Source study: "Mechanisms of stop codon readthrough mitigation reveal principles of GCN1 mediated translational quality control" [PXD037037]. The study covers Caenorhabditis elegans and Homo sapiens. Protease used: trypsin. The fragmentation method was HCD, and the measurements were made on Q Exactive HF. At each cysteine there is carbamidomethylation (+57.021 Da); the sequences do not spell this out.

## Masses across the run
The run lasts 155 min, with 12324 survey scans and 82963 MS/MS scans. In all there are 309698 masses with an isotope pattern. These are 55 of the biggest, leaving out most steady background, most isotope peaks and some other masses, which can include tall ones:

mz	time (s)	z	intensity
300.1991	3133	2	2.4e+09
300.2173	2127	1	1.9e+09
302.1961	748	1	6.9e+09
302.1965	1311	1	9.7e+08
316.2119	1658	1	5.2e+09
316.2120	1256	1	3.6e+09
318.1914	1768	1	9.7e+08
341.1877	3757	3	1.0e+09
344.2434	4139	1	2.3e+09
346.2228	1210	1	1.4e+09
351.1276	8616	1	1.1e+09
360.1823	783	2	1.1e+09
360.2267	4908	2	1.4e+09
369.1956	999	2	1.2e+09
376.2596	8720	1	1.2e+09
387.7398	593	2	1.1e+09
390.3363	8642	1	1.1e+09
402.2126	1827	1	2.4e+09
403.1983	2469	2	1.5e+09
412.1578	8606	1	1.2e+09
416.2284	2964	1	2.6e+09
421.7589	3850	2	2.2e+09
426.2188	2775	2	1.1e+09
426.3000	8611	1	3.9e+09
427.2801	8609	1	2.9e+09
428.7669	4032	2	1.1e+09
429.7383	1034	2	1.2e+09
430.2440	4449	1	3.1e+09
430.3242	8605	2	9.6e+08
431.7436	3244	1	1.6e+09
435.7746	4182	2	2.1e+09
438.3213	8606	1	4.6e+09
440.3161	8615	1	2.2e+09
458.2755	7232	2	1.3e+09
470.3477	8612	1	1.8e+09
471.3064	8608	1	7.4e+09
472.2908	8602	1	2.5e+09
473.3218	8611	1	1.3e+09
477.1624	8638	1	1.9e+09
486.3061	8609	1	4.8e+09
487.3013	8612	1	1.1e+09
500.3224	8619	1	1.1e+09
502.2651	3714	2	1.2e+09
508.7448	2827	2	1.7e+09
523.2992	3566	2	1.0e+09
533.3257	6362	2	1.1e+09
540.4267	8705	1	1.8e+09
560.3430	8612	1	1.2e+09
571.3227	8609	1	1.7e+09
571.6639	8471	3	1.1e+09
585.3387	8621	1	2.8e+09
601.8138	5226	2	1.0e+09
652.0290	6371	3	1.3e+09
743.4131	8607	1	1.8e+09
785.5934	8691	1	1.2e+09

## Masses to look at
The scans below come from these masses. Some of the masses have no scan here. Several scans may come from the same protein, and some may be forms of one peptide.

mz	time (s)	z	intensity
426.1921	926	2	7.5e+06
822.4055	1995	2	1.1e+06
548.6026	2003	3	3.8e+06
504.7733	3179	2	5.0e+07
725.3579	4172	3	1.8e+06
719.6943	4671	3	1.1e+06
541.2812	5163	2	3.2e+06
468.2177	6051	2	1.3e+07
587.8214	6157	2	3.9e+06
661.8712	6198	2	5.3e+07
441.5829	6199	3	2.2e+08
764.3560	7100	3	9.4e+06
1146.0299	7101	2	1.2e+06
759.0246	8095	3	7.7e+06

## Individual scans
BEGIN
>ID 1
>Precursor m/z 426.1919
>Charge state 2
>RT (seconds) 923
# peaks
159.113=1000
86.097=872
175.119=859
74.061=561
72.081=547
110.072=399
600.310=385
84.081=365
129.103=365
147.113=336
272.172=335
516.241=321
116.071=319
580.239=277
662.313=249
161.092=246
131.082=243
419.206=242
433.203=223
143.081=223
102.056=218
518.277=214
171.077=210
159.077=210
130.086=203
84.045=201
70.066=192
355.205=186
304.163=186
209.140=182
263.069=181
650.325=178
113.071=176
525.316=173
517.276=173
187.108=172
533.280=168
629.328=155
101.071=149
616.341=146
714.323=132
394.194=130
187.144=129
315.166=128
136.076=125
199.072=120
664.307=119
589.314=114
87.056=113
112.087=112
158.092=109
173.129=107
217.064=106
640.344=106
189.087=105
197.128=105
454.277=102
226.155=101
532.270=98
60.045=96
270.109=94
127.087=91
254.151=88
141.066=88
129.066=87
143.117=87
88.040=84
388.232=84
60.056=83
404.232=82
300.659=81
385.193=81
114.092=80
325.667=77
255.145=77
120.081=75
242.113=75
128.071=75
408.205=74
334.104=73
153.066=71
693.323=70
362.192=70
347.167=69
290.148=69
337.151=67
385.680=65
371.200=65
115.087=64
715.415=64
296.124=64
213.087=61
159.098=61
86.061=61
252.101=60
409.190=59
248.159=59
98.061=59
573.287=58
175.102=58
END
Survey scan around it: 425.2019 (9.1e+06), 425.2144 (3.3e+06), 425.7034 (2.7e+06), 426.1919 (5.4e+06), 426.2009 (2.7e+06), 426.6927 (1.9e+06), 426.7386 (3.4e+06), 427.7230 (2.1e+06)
Top candidate: M[Oxidation]DAVM[Oxidation]PR
Probability: 99%
Source protein: SHSP domain-containing protein (hsp-43, H2KYS1)
Interpreted peaks: 175.119: y1 +R, 272.172: y2 +P, 419.206: y3 +M[Oxidation], 518.277: y4 +V, 589.314: y5 +A, 263.069: b2 +M[Oxidation]D, 334.104: b3 +A, 158.092: y1-NH3, 255.145: y2-NH3, 454.277: y4-CH4SO, 525.316: y5-CH4SO, 640.344: y6-CH4SO, 199.072: b2-CH4SO, 270.109: b3-CH4SO, 394.194: p-CH4SO²⁺, 70.066: imm. P, 72.081: imm. V, 88.040: imm. D, 112.087: imm. R-NH3

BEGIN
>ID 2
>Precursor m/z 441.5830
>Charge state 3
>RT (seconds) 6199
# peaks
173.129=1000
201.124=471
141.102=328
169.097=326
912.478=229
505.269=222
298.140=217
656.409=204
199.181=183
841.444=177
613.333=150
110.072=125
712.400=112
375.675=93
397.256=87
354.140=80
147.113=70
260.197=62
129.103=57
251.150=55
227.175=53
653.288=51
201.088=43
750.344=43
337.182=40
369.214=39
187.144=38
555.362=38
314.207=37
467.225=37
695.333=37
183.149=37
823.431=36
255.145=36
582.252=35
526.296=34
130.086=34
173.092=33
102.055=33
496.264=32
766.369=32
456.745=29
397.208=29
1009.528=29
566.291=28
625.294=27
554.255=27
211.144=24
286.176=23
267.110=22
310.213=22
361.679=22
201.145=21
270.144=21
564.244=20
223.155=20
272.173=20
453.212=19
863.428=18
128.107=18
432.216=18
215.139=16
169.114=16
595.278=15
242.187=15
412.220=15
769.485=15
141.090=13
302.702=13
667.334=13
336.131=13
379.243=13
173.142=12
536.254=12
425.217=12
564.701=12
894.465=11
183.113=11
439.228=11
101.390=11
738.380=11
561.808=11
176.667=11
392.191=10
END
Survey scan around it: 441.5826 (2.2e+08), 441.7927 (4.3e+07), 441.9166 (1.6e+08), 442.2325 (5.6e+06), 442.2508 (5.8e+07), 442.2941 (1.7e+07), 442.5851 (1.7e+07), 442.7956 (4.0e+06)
Top candidate: SLIPAEVSEHLK
Probability: 99%
Source protein: Fatty-acid and retinol-binding protein 1 (far-1, P34382)
Interpreted peaks: 147.113: y1 +K, 260.197: y2 +L, 397.256: y3 +H, 526.296: y4 +E, 613.333: y5 +S, 712.400: y6 +V, 841.444: y7 +E, 912.478: y8 +A, 456.745: y8²⁺, 1009.528: y9 +P, 505.269: y9²⁺, 337.182: y9³⁺, 561.808: y10²⁺ +I, 201.124: b2 +SL, 314.207: b3 +I, 129.103: y1-H2O, 130.086: y1-NH3, 242.187: y2-H2O, 379.243: y3-H2O, 823.431: y7-H2O, 412.220: y7-H2O²⁺, 894.465: y8-H2O, 496.264: y9-H2O²⁺, 183.113: b2-H2O, 173.129: a2, 141.102: int PA-CO, 169.097: int PA, 173.092: int AE-CO, 183.149: int IP-CO, 199.181: int LI-CO, 201.088: int AE, 211.144: int IP, 223.155: int HL-CO, 227.175: int LI, 251.150: int HL, 267.110: int EH, 298.140: int PAE, 336.131: int SEH-H2O, 354.140: int SEH, 397.208: int PAEV, 453.212: int VSEH, 467.225: int SEHL, 102.055: imm. E, 110.072: imm. H

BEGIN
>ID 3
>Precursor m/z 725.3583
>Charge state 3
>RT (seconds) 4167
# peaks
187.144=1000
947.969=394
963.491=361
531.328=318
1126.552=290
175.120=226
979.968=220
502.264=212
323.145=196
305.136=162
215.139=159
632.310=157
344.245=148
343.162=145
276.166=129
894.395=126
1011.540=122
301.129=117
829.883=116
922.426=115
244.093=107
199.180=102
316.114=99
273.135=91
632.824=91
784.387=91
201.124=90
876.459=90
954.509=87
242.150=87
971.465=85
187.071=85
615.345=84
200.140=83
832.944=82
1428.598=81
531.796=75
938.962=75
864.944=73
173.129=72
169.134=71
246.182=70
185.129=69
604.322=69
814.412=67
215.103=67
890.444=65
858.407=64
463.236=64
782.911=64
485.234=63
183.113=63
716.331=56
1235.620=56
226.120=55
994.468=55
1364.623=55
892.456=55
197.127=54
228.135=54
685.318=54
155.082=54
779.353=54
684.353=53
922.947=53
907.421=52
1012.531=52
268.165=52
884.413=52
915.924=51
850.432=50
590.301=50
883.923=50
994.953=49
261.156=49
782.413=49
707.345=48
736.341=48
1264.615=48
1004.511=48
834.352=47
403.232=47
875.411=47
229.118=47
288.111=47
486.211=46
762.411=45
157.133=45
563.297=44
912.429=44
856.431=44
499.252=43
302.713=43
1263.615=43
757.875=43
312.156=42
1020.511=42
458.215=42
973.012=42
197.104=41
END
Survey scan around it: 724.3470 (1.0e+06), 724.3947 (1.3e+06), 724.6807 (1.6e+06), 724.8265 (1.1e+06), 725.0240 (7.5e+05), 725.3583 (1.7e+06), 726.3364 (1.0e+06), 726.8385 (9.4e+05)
Top candidate: TLDDTLM[Oxidation]IEGRHEDIRDK with an M+1 precursor
Probability: 90%
Source protein: SHSP domain-containing protein (hsp-43, H2KYS1)
Interpreted peaks: 531.328: y4, 563.297: y9²⁺, 684.353: y11²⁺ +IE, 757.875: y12²⁺ +M[Oxidation], 814.412: y13²⁺ +L, 864.944: y14²⁺ +T, 979.968: y16²⁺ +DD, 215.139: b2 +TL, 782.413: y13-CH4SO²⁺, 832.944: y14-CH4SO²⁺, 856.431: y14-NH3²⁺, 971.465: y16-NH3²⁺, 197.127: b2-H2O, 312.156: b3-H2O, 947.969: b16-NH3²⁺, 187.144: a2, 782.911: y13-CH4SO²⁺+i

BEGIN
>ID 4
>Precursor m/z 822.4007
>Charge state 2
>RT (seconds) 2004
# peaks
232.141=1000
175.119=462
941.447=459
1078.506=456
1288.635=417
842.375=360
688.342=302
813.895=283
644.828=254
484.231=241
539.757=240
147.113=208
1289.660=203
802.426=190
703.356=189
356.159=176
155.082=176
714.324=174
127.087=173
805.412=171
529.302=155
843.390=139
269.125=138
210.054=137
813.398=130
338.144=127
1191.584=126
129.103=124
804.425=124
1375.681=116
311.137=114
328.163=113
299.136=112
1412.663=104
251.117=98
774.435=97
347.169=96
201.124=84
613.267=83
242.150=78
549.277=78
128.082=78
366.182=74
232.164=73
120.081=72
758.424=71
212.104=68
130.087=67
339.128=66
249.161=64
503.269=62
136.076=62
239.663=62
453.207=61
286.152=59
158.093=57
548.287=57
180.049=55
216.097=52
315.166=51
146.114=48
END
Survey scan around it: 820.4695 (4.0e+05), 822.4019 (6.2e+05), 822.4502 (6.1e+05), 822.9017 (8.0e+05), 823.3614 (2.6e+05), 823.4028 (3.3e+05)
Top candidate: GPNSPIHVQTEHDGR
Probability: 99%
Source protein: SHSP domain-containing protein (hsp-43, H2KYS1)
Interpreted peaks: 175.119: y1 +R, 232.141: y2 +G, 347.169: y3 +D, 484.231: y4 +H, 613.267: y5 +E, 714.324: y6 +T, 842.375: y7 +Q, 941.447: y8 +V, 1078.506: y9 +H, 539.757: y9²⁺, 1191.584: y10 +I, 1288.635: y11 +P, 644.828: y11²⁺, 1375.681: y12 +S, 688.342: y12²⁺, 155.082: b2 +GP, 269.125: b3 +N, 356.159: b4 +S, 453.207: b5 +P, 703.356: b7 +IH, 802.426: b8 +V, 1412.663: b13, 158.093: y1-NH3, 251.117: b3-H2O, 338.144: b4-H2O, 339.128: b4-NH3, 548.287: b6-H2O, 549.277: b6-NH3, 127.087: a2, 328.163: a4, 813.398: p-H2O²⁺, 813.895: p-NH3²⁺, 212.104: int PN, 299.136: int PNS

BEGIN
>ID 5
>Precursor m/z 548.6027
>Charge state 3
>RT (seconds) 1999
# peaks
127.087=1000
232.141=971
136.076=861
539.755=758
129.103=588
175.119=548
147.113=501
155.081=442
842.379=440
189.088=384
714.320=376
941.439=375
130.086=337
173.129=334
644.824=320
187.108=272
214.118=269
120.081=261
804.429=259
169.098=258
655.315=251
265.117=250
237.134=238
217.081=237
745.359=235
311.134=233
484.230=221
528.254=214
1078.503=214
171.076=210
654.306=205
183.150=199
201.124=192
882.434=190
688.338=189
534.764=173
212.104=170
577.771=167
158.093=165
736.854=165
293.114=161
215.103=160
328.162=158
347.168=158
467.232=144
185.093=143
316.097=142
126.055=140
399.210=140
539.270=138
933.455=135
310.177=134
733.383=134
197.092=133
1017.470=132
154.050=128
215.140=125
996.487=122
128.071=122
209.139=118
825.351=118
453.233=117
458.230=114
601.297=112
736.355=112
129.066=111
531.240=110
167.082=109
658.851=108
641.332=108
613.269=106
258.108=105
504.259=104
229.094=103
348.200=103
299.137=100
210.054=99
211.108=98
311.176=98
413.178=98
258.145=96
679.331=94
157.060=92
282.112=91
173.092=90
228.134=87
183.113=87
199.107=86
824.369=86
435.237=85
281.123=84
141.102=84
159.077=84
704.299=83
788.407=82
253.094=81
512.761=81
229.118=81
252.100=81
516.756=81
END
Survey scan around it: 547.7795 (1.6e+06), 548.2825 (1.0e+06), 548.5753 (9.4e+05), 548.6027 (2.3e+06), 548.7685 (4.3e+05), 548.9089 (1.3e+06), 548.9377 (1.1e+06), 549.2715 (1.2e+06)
The same neutral mass as scan 4, in a different charge state and at about the same time. Shared peaks include scan 4's y5, y6, y7, y8, y9, y9²⁺, y11²⁺ and y12²⁺.
Top candidate: GPNSPIHVQTEHDGR
Probability: 99%
Source protein: SHSP domain-containing protein (hsp-43, H2KYS1)
Interpreted peaks: 175.119: y1 +R, 232.141: y2 +G, 347.168: y3 +D, 484.230: y4 +H, 613.269: y5 +E, 714.320: y6 +T, 842.379: y7 +Q, 941.439: y8 +V, 1078.503: y9 +H, 539.755: y9²⁺, 644.824: y11²⁺ +PI, 688.338: y12²⁺ +S, 745.359: y13²⁺ +N, 155.081: b2 +GP, 158.093: y1-NH3, 824.369: y7-H2O, 825.351: y7-NH3, 413.178: y7-NH3²⁺, 531.240: y9-NH3²⁺, 679.331: y12-H2O²⁺, 736.355: y13-H2O²⁺, 736.854: y13-NH3²⁺, 252.100: b3-NH3, 127.087: a2, 281.123: int PNS-H2O, 299.137: int PNS, 435.237: int SPIH
Probably co-isolated: SEDSAHNDFIESHR, charge 3, m/z 548.57; its peaks: 217.081: b2, 399.210: y3, 528.254: y4, 788.407: y6, 1017.470: y8

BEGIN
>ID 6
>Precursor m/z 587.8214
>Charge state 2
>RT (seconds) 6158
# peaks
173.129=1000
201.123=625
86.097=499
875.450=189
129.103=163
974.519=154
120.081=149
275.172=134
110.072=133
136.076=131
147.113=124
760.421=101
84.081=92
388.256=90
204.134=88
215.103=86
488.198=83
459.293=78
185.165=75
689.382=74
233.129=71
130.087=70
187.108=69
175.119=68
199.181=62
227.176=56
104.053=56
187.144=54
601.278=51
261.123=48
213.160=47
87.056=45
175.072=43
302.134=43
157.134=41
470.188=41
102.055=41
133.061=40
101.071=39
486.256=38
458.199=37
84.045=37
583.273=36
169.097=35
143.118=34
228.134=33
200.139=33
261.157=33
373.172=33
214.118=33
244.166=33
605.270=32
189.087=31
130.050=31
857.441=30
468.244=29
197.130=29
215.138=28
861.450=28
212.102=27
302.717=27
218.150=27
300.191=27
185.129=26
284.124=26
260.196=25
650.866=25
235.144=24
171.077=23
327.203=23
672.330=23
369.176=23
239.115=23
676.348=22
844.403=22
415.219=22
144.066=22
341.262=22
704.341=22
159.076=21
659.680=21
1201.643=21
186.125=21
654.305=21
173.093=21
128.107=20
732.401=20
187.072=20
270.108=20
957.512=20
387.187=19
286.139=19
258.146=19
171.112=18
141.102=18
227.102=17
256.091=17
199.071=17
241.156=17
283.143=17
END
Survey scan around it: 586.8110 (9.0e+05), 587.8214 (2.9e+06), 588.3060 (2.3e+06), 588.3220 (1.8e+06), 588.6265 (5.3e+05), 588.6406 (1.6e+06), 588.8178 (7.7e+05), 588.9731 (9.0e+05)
Top candidate: SLVDATEALAGK
Probability: 99%
Source protein: a variant or close relative of protein-disulfide reductase (C32D5.8, Q65ZJ7)
Interpreted peaks: 147.113: y1 +K, 204.134: y2 +G, 275.172: y3 +A, 388.256: y4 +L, 459.293: y5 +A, 689.382: y7 +TE, 760.421: y8 +A, 875.450: y9 +D, 974.519: y10 +V, 201.123: b2 +SL, 300.191: b3 +V, 415.219: b4 +D, 486.256: b5 +A, 129.103: y1-H2O, 130.087: y1-NH3, 186.125: y2-H2O, 187.108: y2-NH3, 258.146: y3-NH3, 857.441: y9-H2O, 468.244: b5-H2O, 173.129: a2, 157.134: int AL-CO, 159.076: int DA-CO, 173.093: int AT, 185.129: int AL, 185.165: int LV-CO, 187.072: int DA, 213.160: int LV, 215.103: int VD, 284.124: int ATE-H2O, 286.139: int VDA, 302.134: int ATE, 373.172: int ATEA, 387.187: int VDAT, 84.045: imm. E-H2O, 84.081: imm. K-NH3, 86.097: imm. L/I, 102.055: imm. E

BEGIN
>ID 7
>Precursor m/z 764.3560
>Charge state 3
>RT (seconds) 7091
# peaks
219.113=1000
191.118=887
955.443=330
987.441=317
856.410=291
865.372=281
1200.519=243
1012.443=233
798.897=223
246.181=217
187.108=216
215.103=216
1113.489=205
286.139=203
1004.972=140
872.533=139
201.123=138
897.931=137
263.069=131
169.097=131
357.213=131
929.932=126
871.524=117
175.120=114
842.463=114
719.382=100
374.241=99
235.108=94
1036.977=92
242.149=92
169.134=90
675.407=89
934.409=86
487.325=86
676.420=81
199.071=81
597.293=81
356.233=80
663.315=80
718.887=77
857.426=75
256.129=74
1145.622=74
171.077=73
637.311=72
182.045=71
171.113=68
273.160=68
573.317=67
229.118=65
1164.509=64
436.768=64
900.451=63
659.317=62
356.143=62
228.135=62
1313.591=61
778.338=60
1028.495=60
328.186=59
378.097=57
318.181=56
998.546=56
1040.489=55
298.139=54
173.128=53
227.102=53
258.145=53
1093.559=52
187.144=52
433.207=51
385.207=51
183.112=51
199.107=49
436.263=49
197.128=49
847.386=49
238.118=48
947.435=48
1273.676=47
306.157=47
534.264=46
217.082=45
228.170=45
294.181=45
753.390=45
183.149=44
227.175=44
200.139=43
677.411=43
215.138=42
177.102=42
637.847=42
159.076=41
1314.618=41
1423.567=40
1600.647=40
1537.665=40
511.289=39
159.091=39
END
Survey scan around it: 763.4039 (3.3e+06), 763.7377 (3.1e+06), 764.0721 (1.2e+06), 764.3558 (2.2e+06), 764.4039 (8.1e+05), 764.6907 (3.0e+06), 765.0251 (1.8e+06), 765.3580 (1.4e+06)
Top candidate: FAVDM[Oxidation]DCYQFRPEEIQVK
Probability: 99%
Source protein: SHSP domain-containing protein (hsp-43, H2KYS1)
Interpreted peaks: 246.181: y2 +VK, 374.241: y3 +Q, 487.325: y4 +I, 842.463: y7 +PEE, 1145.622: y9 +FR, 573.317: y9²⁺, 1273.676: y10 +Q, 718.887: y11²⁺ +Y, 798.897: y12²⁺ +C, 856.410: y13²⁺ +D, 929.932: y14²⁺ +M[Oxidation], 987.441: y15²⁺ +D, 1036.977: y16²⁺ +V, 219.113: b2 +FA, 318.181: b3 +V, 433.207: b4 +D, 228.170: y2-H2O, 357.213: y3-NH3, 897.931: y14-CH4SO²⁺, 955.443: y15-CH4SO²⁺, 1004.972: y16-CH4SO²⁺, 191.118: a2, 286.139: int AVD, 356.143: int PEE, 378.097: int DM[Oxidation]D, 719.382: y11²⁺+i

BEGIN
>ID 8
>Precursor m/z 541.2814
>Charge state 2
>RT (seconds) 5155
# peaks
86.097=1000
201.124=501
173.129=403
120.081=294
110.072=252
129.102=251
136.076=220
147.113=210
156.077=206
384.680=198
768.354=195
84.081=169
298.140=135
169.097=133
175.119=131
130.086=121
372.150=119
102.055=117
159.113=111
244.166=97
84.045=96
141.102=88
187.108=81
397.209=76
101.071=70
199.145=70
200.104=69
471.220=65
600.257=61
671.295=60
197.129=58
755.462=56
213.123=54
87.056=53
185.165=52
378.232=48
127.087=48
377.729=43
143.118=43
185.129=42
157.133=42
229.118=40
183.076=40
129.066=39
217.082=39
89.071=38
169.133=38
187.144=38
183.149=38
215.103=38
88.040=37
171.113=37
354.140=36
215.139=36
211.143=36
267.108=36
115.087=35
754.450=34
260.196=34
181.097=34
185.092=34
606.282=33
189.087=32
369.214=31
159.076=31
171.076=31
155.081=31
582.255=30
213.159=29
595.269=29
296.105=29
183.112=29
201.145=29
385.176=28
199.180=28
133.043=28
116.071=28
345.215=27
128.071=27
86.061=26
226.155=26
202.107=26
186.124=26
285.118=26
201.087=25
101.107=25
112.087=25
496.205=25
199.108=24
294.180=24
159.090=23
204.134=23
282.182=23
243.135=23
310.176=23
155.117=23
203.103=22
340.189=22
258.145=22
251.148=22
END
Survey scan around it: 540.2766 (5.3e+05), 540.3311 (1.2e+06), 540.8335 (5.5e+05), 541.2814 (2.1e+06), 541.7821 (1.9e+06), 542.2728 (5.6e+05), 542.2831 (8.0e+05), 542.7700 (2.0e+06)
Relative to scan 2, this peptide measures about 241.18 Da lighter. The peaks in common include that scan's b2. Moved by the same mass: that scan's y3 to 156.077 (y1 here), y4 to 285.118 (y2 here), y5 to 372.150 (y3 here), y6 to 471.220 (y4 here), y7 to 600.257 (y5 here).
Top candidate: SLIPAEVSEH
Probability: 99%
Source protein: Fatty-acid and retinol-binding protein 1 (far-1, P34382)
Interpreted peaks: 156.077: y1 +H, 285.118: y2 +E, 372.150: y3 +S, 471.220: y4 +V, 600.257: y5 +E, 671.295: y6 +A, 768.354: y7 +P, 384.680: y7²⁺, 201.124: b2 +SL, 267.108: y2-H2O, 354.140: y3-H2O, 582.255: y5-H2O, 183.112: b2-H2O, 173.129: a2, 141.102: int PA-CO, 159.113: int VS-CO, 169.097: int PA, 183.076: int AE-H2O, 183.149: int IP-CO, 187.108: int VS, 189.087: int SE-CO, 201.087: int AE, 211.143: int IP, 217.082: int SE, 229.118: int EV, 282.182: int IPA, 298.140: int PAE, 397.209: int PAEV, 84.045: imm. E-H2O, 86.097: imm. L/I, 102.055: imm. E, 110.072: imm. H

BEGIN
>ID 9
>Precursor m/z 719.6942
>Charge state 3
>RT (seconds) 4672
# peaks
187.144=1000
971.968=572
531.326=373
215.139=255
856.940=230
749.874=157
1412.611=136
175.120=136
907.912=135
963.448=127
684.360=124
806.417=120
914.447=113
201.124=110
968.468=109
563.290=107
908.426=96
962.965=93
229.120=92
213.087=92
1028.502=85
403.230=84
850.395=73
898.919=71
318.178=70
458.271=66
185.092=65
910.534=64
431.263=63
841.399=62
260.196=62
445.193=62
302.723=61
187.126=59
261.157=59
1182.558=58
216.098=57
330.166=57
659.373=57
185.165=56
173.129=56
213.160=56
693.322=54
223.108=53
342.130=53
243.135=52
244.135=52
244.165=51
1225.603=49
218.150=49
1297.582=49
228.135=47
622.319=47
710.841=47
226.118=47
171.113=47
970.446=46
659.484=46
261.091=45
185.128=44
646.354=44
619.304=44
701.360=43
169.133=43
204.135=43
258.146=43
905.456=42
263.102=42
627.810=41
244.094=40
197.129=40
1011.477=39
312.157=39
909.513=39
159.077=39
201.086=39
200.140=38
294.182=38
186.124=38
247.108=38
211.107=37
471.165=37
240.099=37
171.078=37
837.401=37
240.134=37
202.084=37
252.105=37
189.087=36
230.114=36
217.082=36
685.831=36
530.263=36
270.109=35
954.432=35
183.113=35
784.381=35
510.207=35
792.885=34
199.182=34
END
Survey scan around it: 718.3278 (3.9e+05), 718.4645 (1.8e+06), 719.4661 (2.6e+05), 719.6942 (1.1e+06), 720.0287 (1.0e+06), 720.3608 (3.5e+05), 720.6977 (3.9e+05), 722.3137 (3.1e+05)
Top candidate: TLDDTLMIEGRHEDIRDK
Probability: 99%
Source protein: SHSP domain-containing protein (hsp-43, H2KYS1)
Interpreted peaks: 531.326: y4, 646.354: y5 +D, 563.290: y9²⁺, 627.810: y10²⁺ +E, 684.360: y11²⁺ +I, 749.874: y12²⁺ +M, 806.417: y13²⁺ +L, 856.940: y14²⁺ +T, 914.447: y15²⁺ +D, 971.968: y16²⁺ +D, 1028.502: y17²⁺ +L, 215.139: b2 +TL, 330.166: b3 +D, 445.193: b4 +D, 619.304: y10-NH3²⁺, 905.456: y15-H2O²⁺, 962.965: y16-H2O²⁺, 963.448: y16-NH3²⁺, 197.129: b2-H2O, 312.157: b3-H2O, 187.144: a2, 189.087: int DT-CO, 201.124: int LD-CO, 217.082: int DT, 229.120: int LD, 243.135: int IE

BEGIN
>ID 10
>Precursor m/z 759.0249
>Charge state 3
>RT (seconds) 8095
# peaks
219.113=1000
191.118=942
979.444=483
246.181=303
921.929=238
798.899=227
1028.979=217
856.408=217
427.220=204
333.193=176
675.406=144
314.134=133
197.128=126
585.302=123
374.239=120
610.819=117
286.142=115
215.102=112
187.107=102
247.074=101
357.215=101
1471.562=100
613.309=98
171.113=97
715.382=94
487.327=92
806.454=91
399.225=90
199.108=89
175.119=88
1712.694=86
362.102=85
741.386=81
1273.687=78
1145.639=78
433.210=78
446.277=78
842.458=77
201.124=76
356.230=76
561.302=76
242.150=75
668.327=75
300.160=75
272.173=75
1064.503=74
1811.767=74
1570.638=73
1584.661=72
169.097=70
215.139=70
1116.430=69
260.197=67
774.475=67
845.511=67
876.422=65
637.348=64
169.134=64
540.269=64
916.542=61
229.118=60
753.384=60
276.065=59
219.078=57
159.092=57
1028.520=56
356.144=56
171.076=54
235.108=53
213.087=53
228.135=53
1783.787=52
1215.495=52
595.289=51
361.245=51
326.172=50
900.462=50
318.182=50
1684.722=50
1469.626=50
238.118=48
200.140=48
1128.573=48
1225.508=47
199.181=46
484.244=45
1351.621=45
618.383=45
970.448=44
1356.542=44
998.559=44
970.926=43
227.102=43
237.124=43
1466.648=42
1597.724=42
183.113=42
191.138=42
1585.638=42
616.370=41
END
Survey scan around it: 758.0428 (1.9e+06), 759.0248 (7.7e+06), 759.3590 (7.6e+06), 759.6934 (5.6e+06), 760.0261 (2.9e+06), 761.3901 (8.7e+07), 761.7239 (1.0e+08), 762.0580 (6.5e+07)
Relative to scan 7, the neutral mass is about 15.99 Da lighter. The peaks in common include scan 7's y2, y3, y4, y7, y9, y10, y12²⁺ and y13²⁺. Shifted by that mass, divided by the ion's charge: that scan's y14²⁺ to 921.929, y15²⁺ to 979.444, y16²⁺ to 1028.979.
Top candidate: FAVDMDCYQFRPEEIQVK
Probability: 99%
Source protein: SHSP domain-containing protein (hsp-43, H2KYS1)
Interpreted peaks: 246.181: y2 +VK, 374.239: y3 +Q, 487.327: y4 +I, 616.370: y5 +E, 842.458: y7 +PE, 998.559: y8 +R, 1145.639: y9 +F, 1273.687: y10 +Q, 637.348: y10²⁺, 798.899: y12²⁺ +CY, 856.408: y13²⁺ +D, 921.929: y14²⁺ +M, 979.444: y15²⁺ +D, 1028.979: y16²⁺ +V, 1064.503: y17²⁺ +A, 219.113: b2 +FA, 318.182: b3 +V, 433.210: b4 +D, 356.230: y3-H2O, 357.215: y3-NH3, 970.448: y15-H2O²⁺, 970.926: y15-NH3²⁺, 191.118: a2, 171.113: int AV, 187.107: int VD-CO, 199.108: int PE-CO, 200.140: int QV-CO, 215.102: int VD, 219.078: int DM-CO, 227.102: int PE, 228.135: int QV, 242.150: int IQ, 247.074: int DM, 276.065: int DC, 286.142: int AVD, 356.144: int PEE, 362.102: int DMD

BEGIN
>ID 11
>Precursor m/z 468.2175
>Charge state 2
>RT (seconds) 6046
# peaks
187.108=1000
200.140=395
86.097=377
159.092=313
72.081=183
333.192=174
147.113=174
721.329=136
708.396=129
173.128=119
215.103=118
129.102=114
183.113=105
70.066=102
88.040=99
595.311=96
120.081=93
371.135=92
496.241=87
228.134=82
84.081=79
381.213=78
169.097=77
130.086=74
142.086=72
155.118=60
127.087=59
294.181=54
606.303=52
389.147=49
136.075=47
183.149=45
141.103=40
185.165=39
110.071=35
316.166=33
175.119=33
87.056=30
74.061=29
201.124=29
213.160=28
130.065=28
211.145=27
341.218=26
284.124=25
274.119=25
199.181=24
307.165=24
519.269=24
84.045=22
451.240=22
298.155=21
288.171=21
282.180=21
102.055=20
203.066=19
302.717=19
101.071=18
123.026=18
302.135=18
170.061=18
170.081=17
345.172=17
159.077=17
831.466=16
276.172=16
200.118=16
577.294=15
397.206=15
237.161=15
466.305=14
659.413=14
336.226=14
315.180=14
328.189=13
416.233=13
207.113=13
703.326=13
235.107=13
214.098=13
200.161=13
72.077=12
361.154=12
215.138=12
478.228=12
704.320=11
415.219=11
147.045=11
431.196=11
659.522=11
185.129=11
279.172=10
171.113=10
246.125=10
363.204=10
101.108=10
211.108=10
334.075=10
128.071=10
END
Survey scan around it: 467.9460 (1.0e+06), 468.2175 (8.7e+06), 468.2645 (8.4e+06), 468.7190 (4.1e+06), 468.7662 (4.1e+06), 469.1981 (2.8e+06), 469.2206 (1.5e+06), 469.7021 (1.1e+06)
Top candidate: DVDSWWK
Probability: 95%
Source protein: SHSP domain-containing protein (hsp-43, H2KYS1)
Interpreted peaks: 147.113: y1 +K, 333.192: y2 +W, 519.269: y3 +W, 606.303: y4 +S, 721.329: y5 +D, 215.103: b2 +DV, 129.102: y1-H2O, 130.086: y1-NH3, 315.180: y2-H2O, 316.166: y2-NH3, 703.326: y5-H2O, 88.040: a1, 187.108: a2, 302.135: a3, 203.066: int DS, 246.125: int SW-CO, 274.119: int SW, 371.135: int DSW-H2O, 389.147: int DSW, 72.081: imm. V, 84.081: imm. K-NH3, 101.108: imm. K, 159.092: imm. W
Probably co-isolated: NLLVDSFK, charge 2, m/z 468.26; its peaks: 228.134: b2, 294.181: y2, 341.218: b3, 381.213: y3, 496.241: y4, 595.311: y5, 708.396: y6

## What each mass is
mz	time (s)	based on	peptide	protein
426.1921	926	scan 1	M[Oxidation]DAVM[Oxidation]PR	hsp-43
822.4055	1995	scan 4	GPNSPIHVQTEHDGR	hsp-43
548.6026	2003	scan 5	GPNSPIHVQTEHDGR	hsp-43
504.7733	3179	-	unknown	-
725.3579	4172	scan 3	TLDDTLM[Oxidation]IEGRHEDIRDK with an M+1 precursor	hsp-43
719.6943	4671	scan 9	TLDDTLMIEGRHEDIRDK	hsp-43
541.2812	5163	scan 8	SLIPAEVSEH	far-1
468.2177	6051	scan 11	DVDSWWK	hsp-43
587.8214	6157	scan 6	SLVDATEALAGK	a variant or close relative of C32D5.8
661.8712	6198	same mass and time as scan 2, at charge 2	SLIPAEVSEHLK	far-1
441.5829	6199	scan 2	SLIPAEVSEHLK	far-1
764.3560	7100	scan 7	FAVDM[Oxidation]DCYQFRPEEIQVK	hsp-43
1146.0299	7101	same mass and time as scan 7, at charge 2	FAVDM[Oxidation]DCYQFRPEEIQVK	hsp-43
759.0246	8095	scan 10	FAVDMDCYQFRPEEIQVK	hsp-43

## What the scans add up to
- Scans 1, 3, 4, 5, 7, 9, 10 and 11: 5 peptides of SHSP domain-containing protein (hsp-43, H2KYS1). These scans cover residues 46-52, 61-67, 114-149 and 223-237 of its 368 residues.
- Scans 2 and 8: 2 peptides of Fatty-acid and retinol-binding protein 1 (far-1, P34382). These scans cover residues 36-47 of its 182 residues.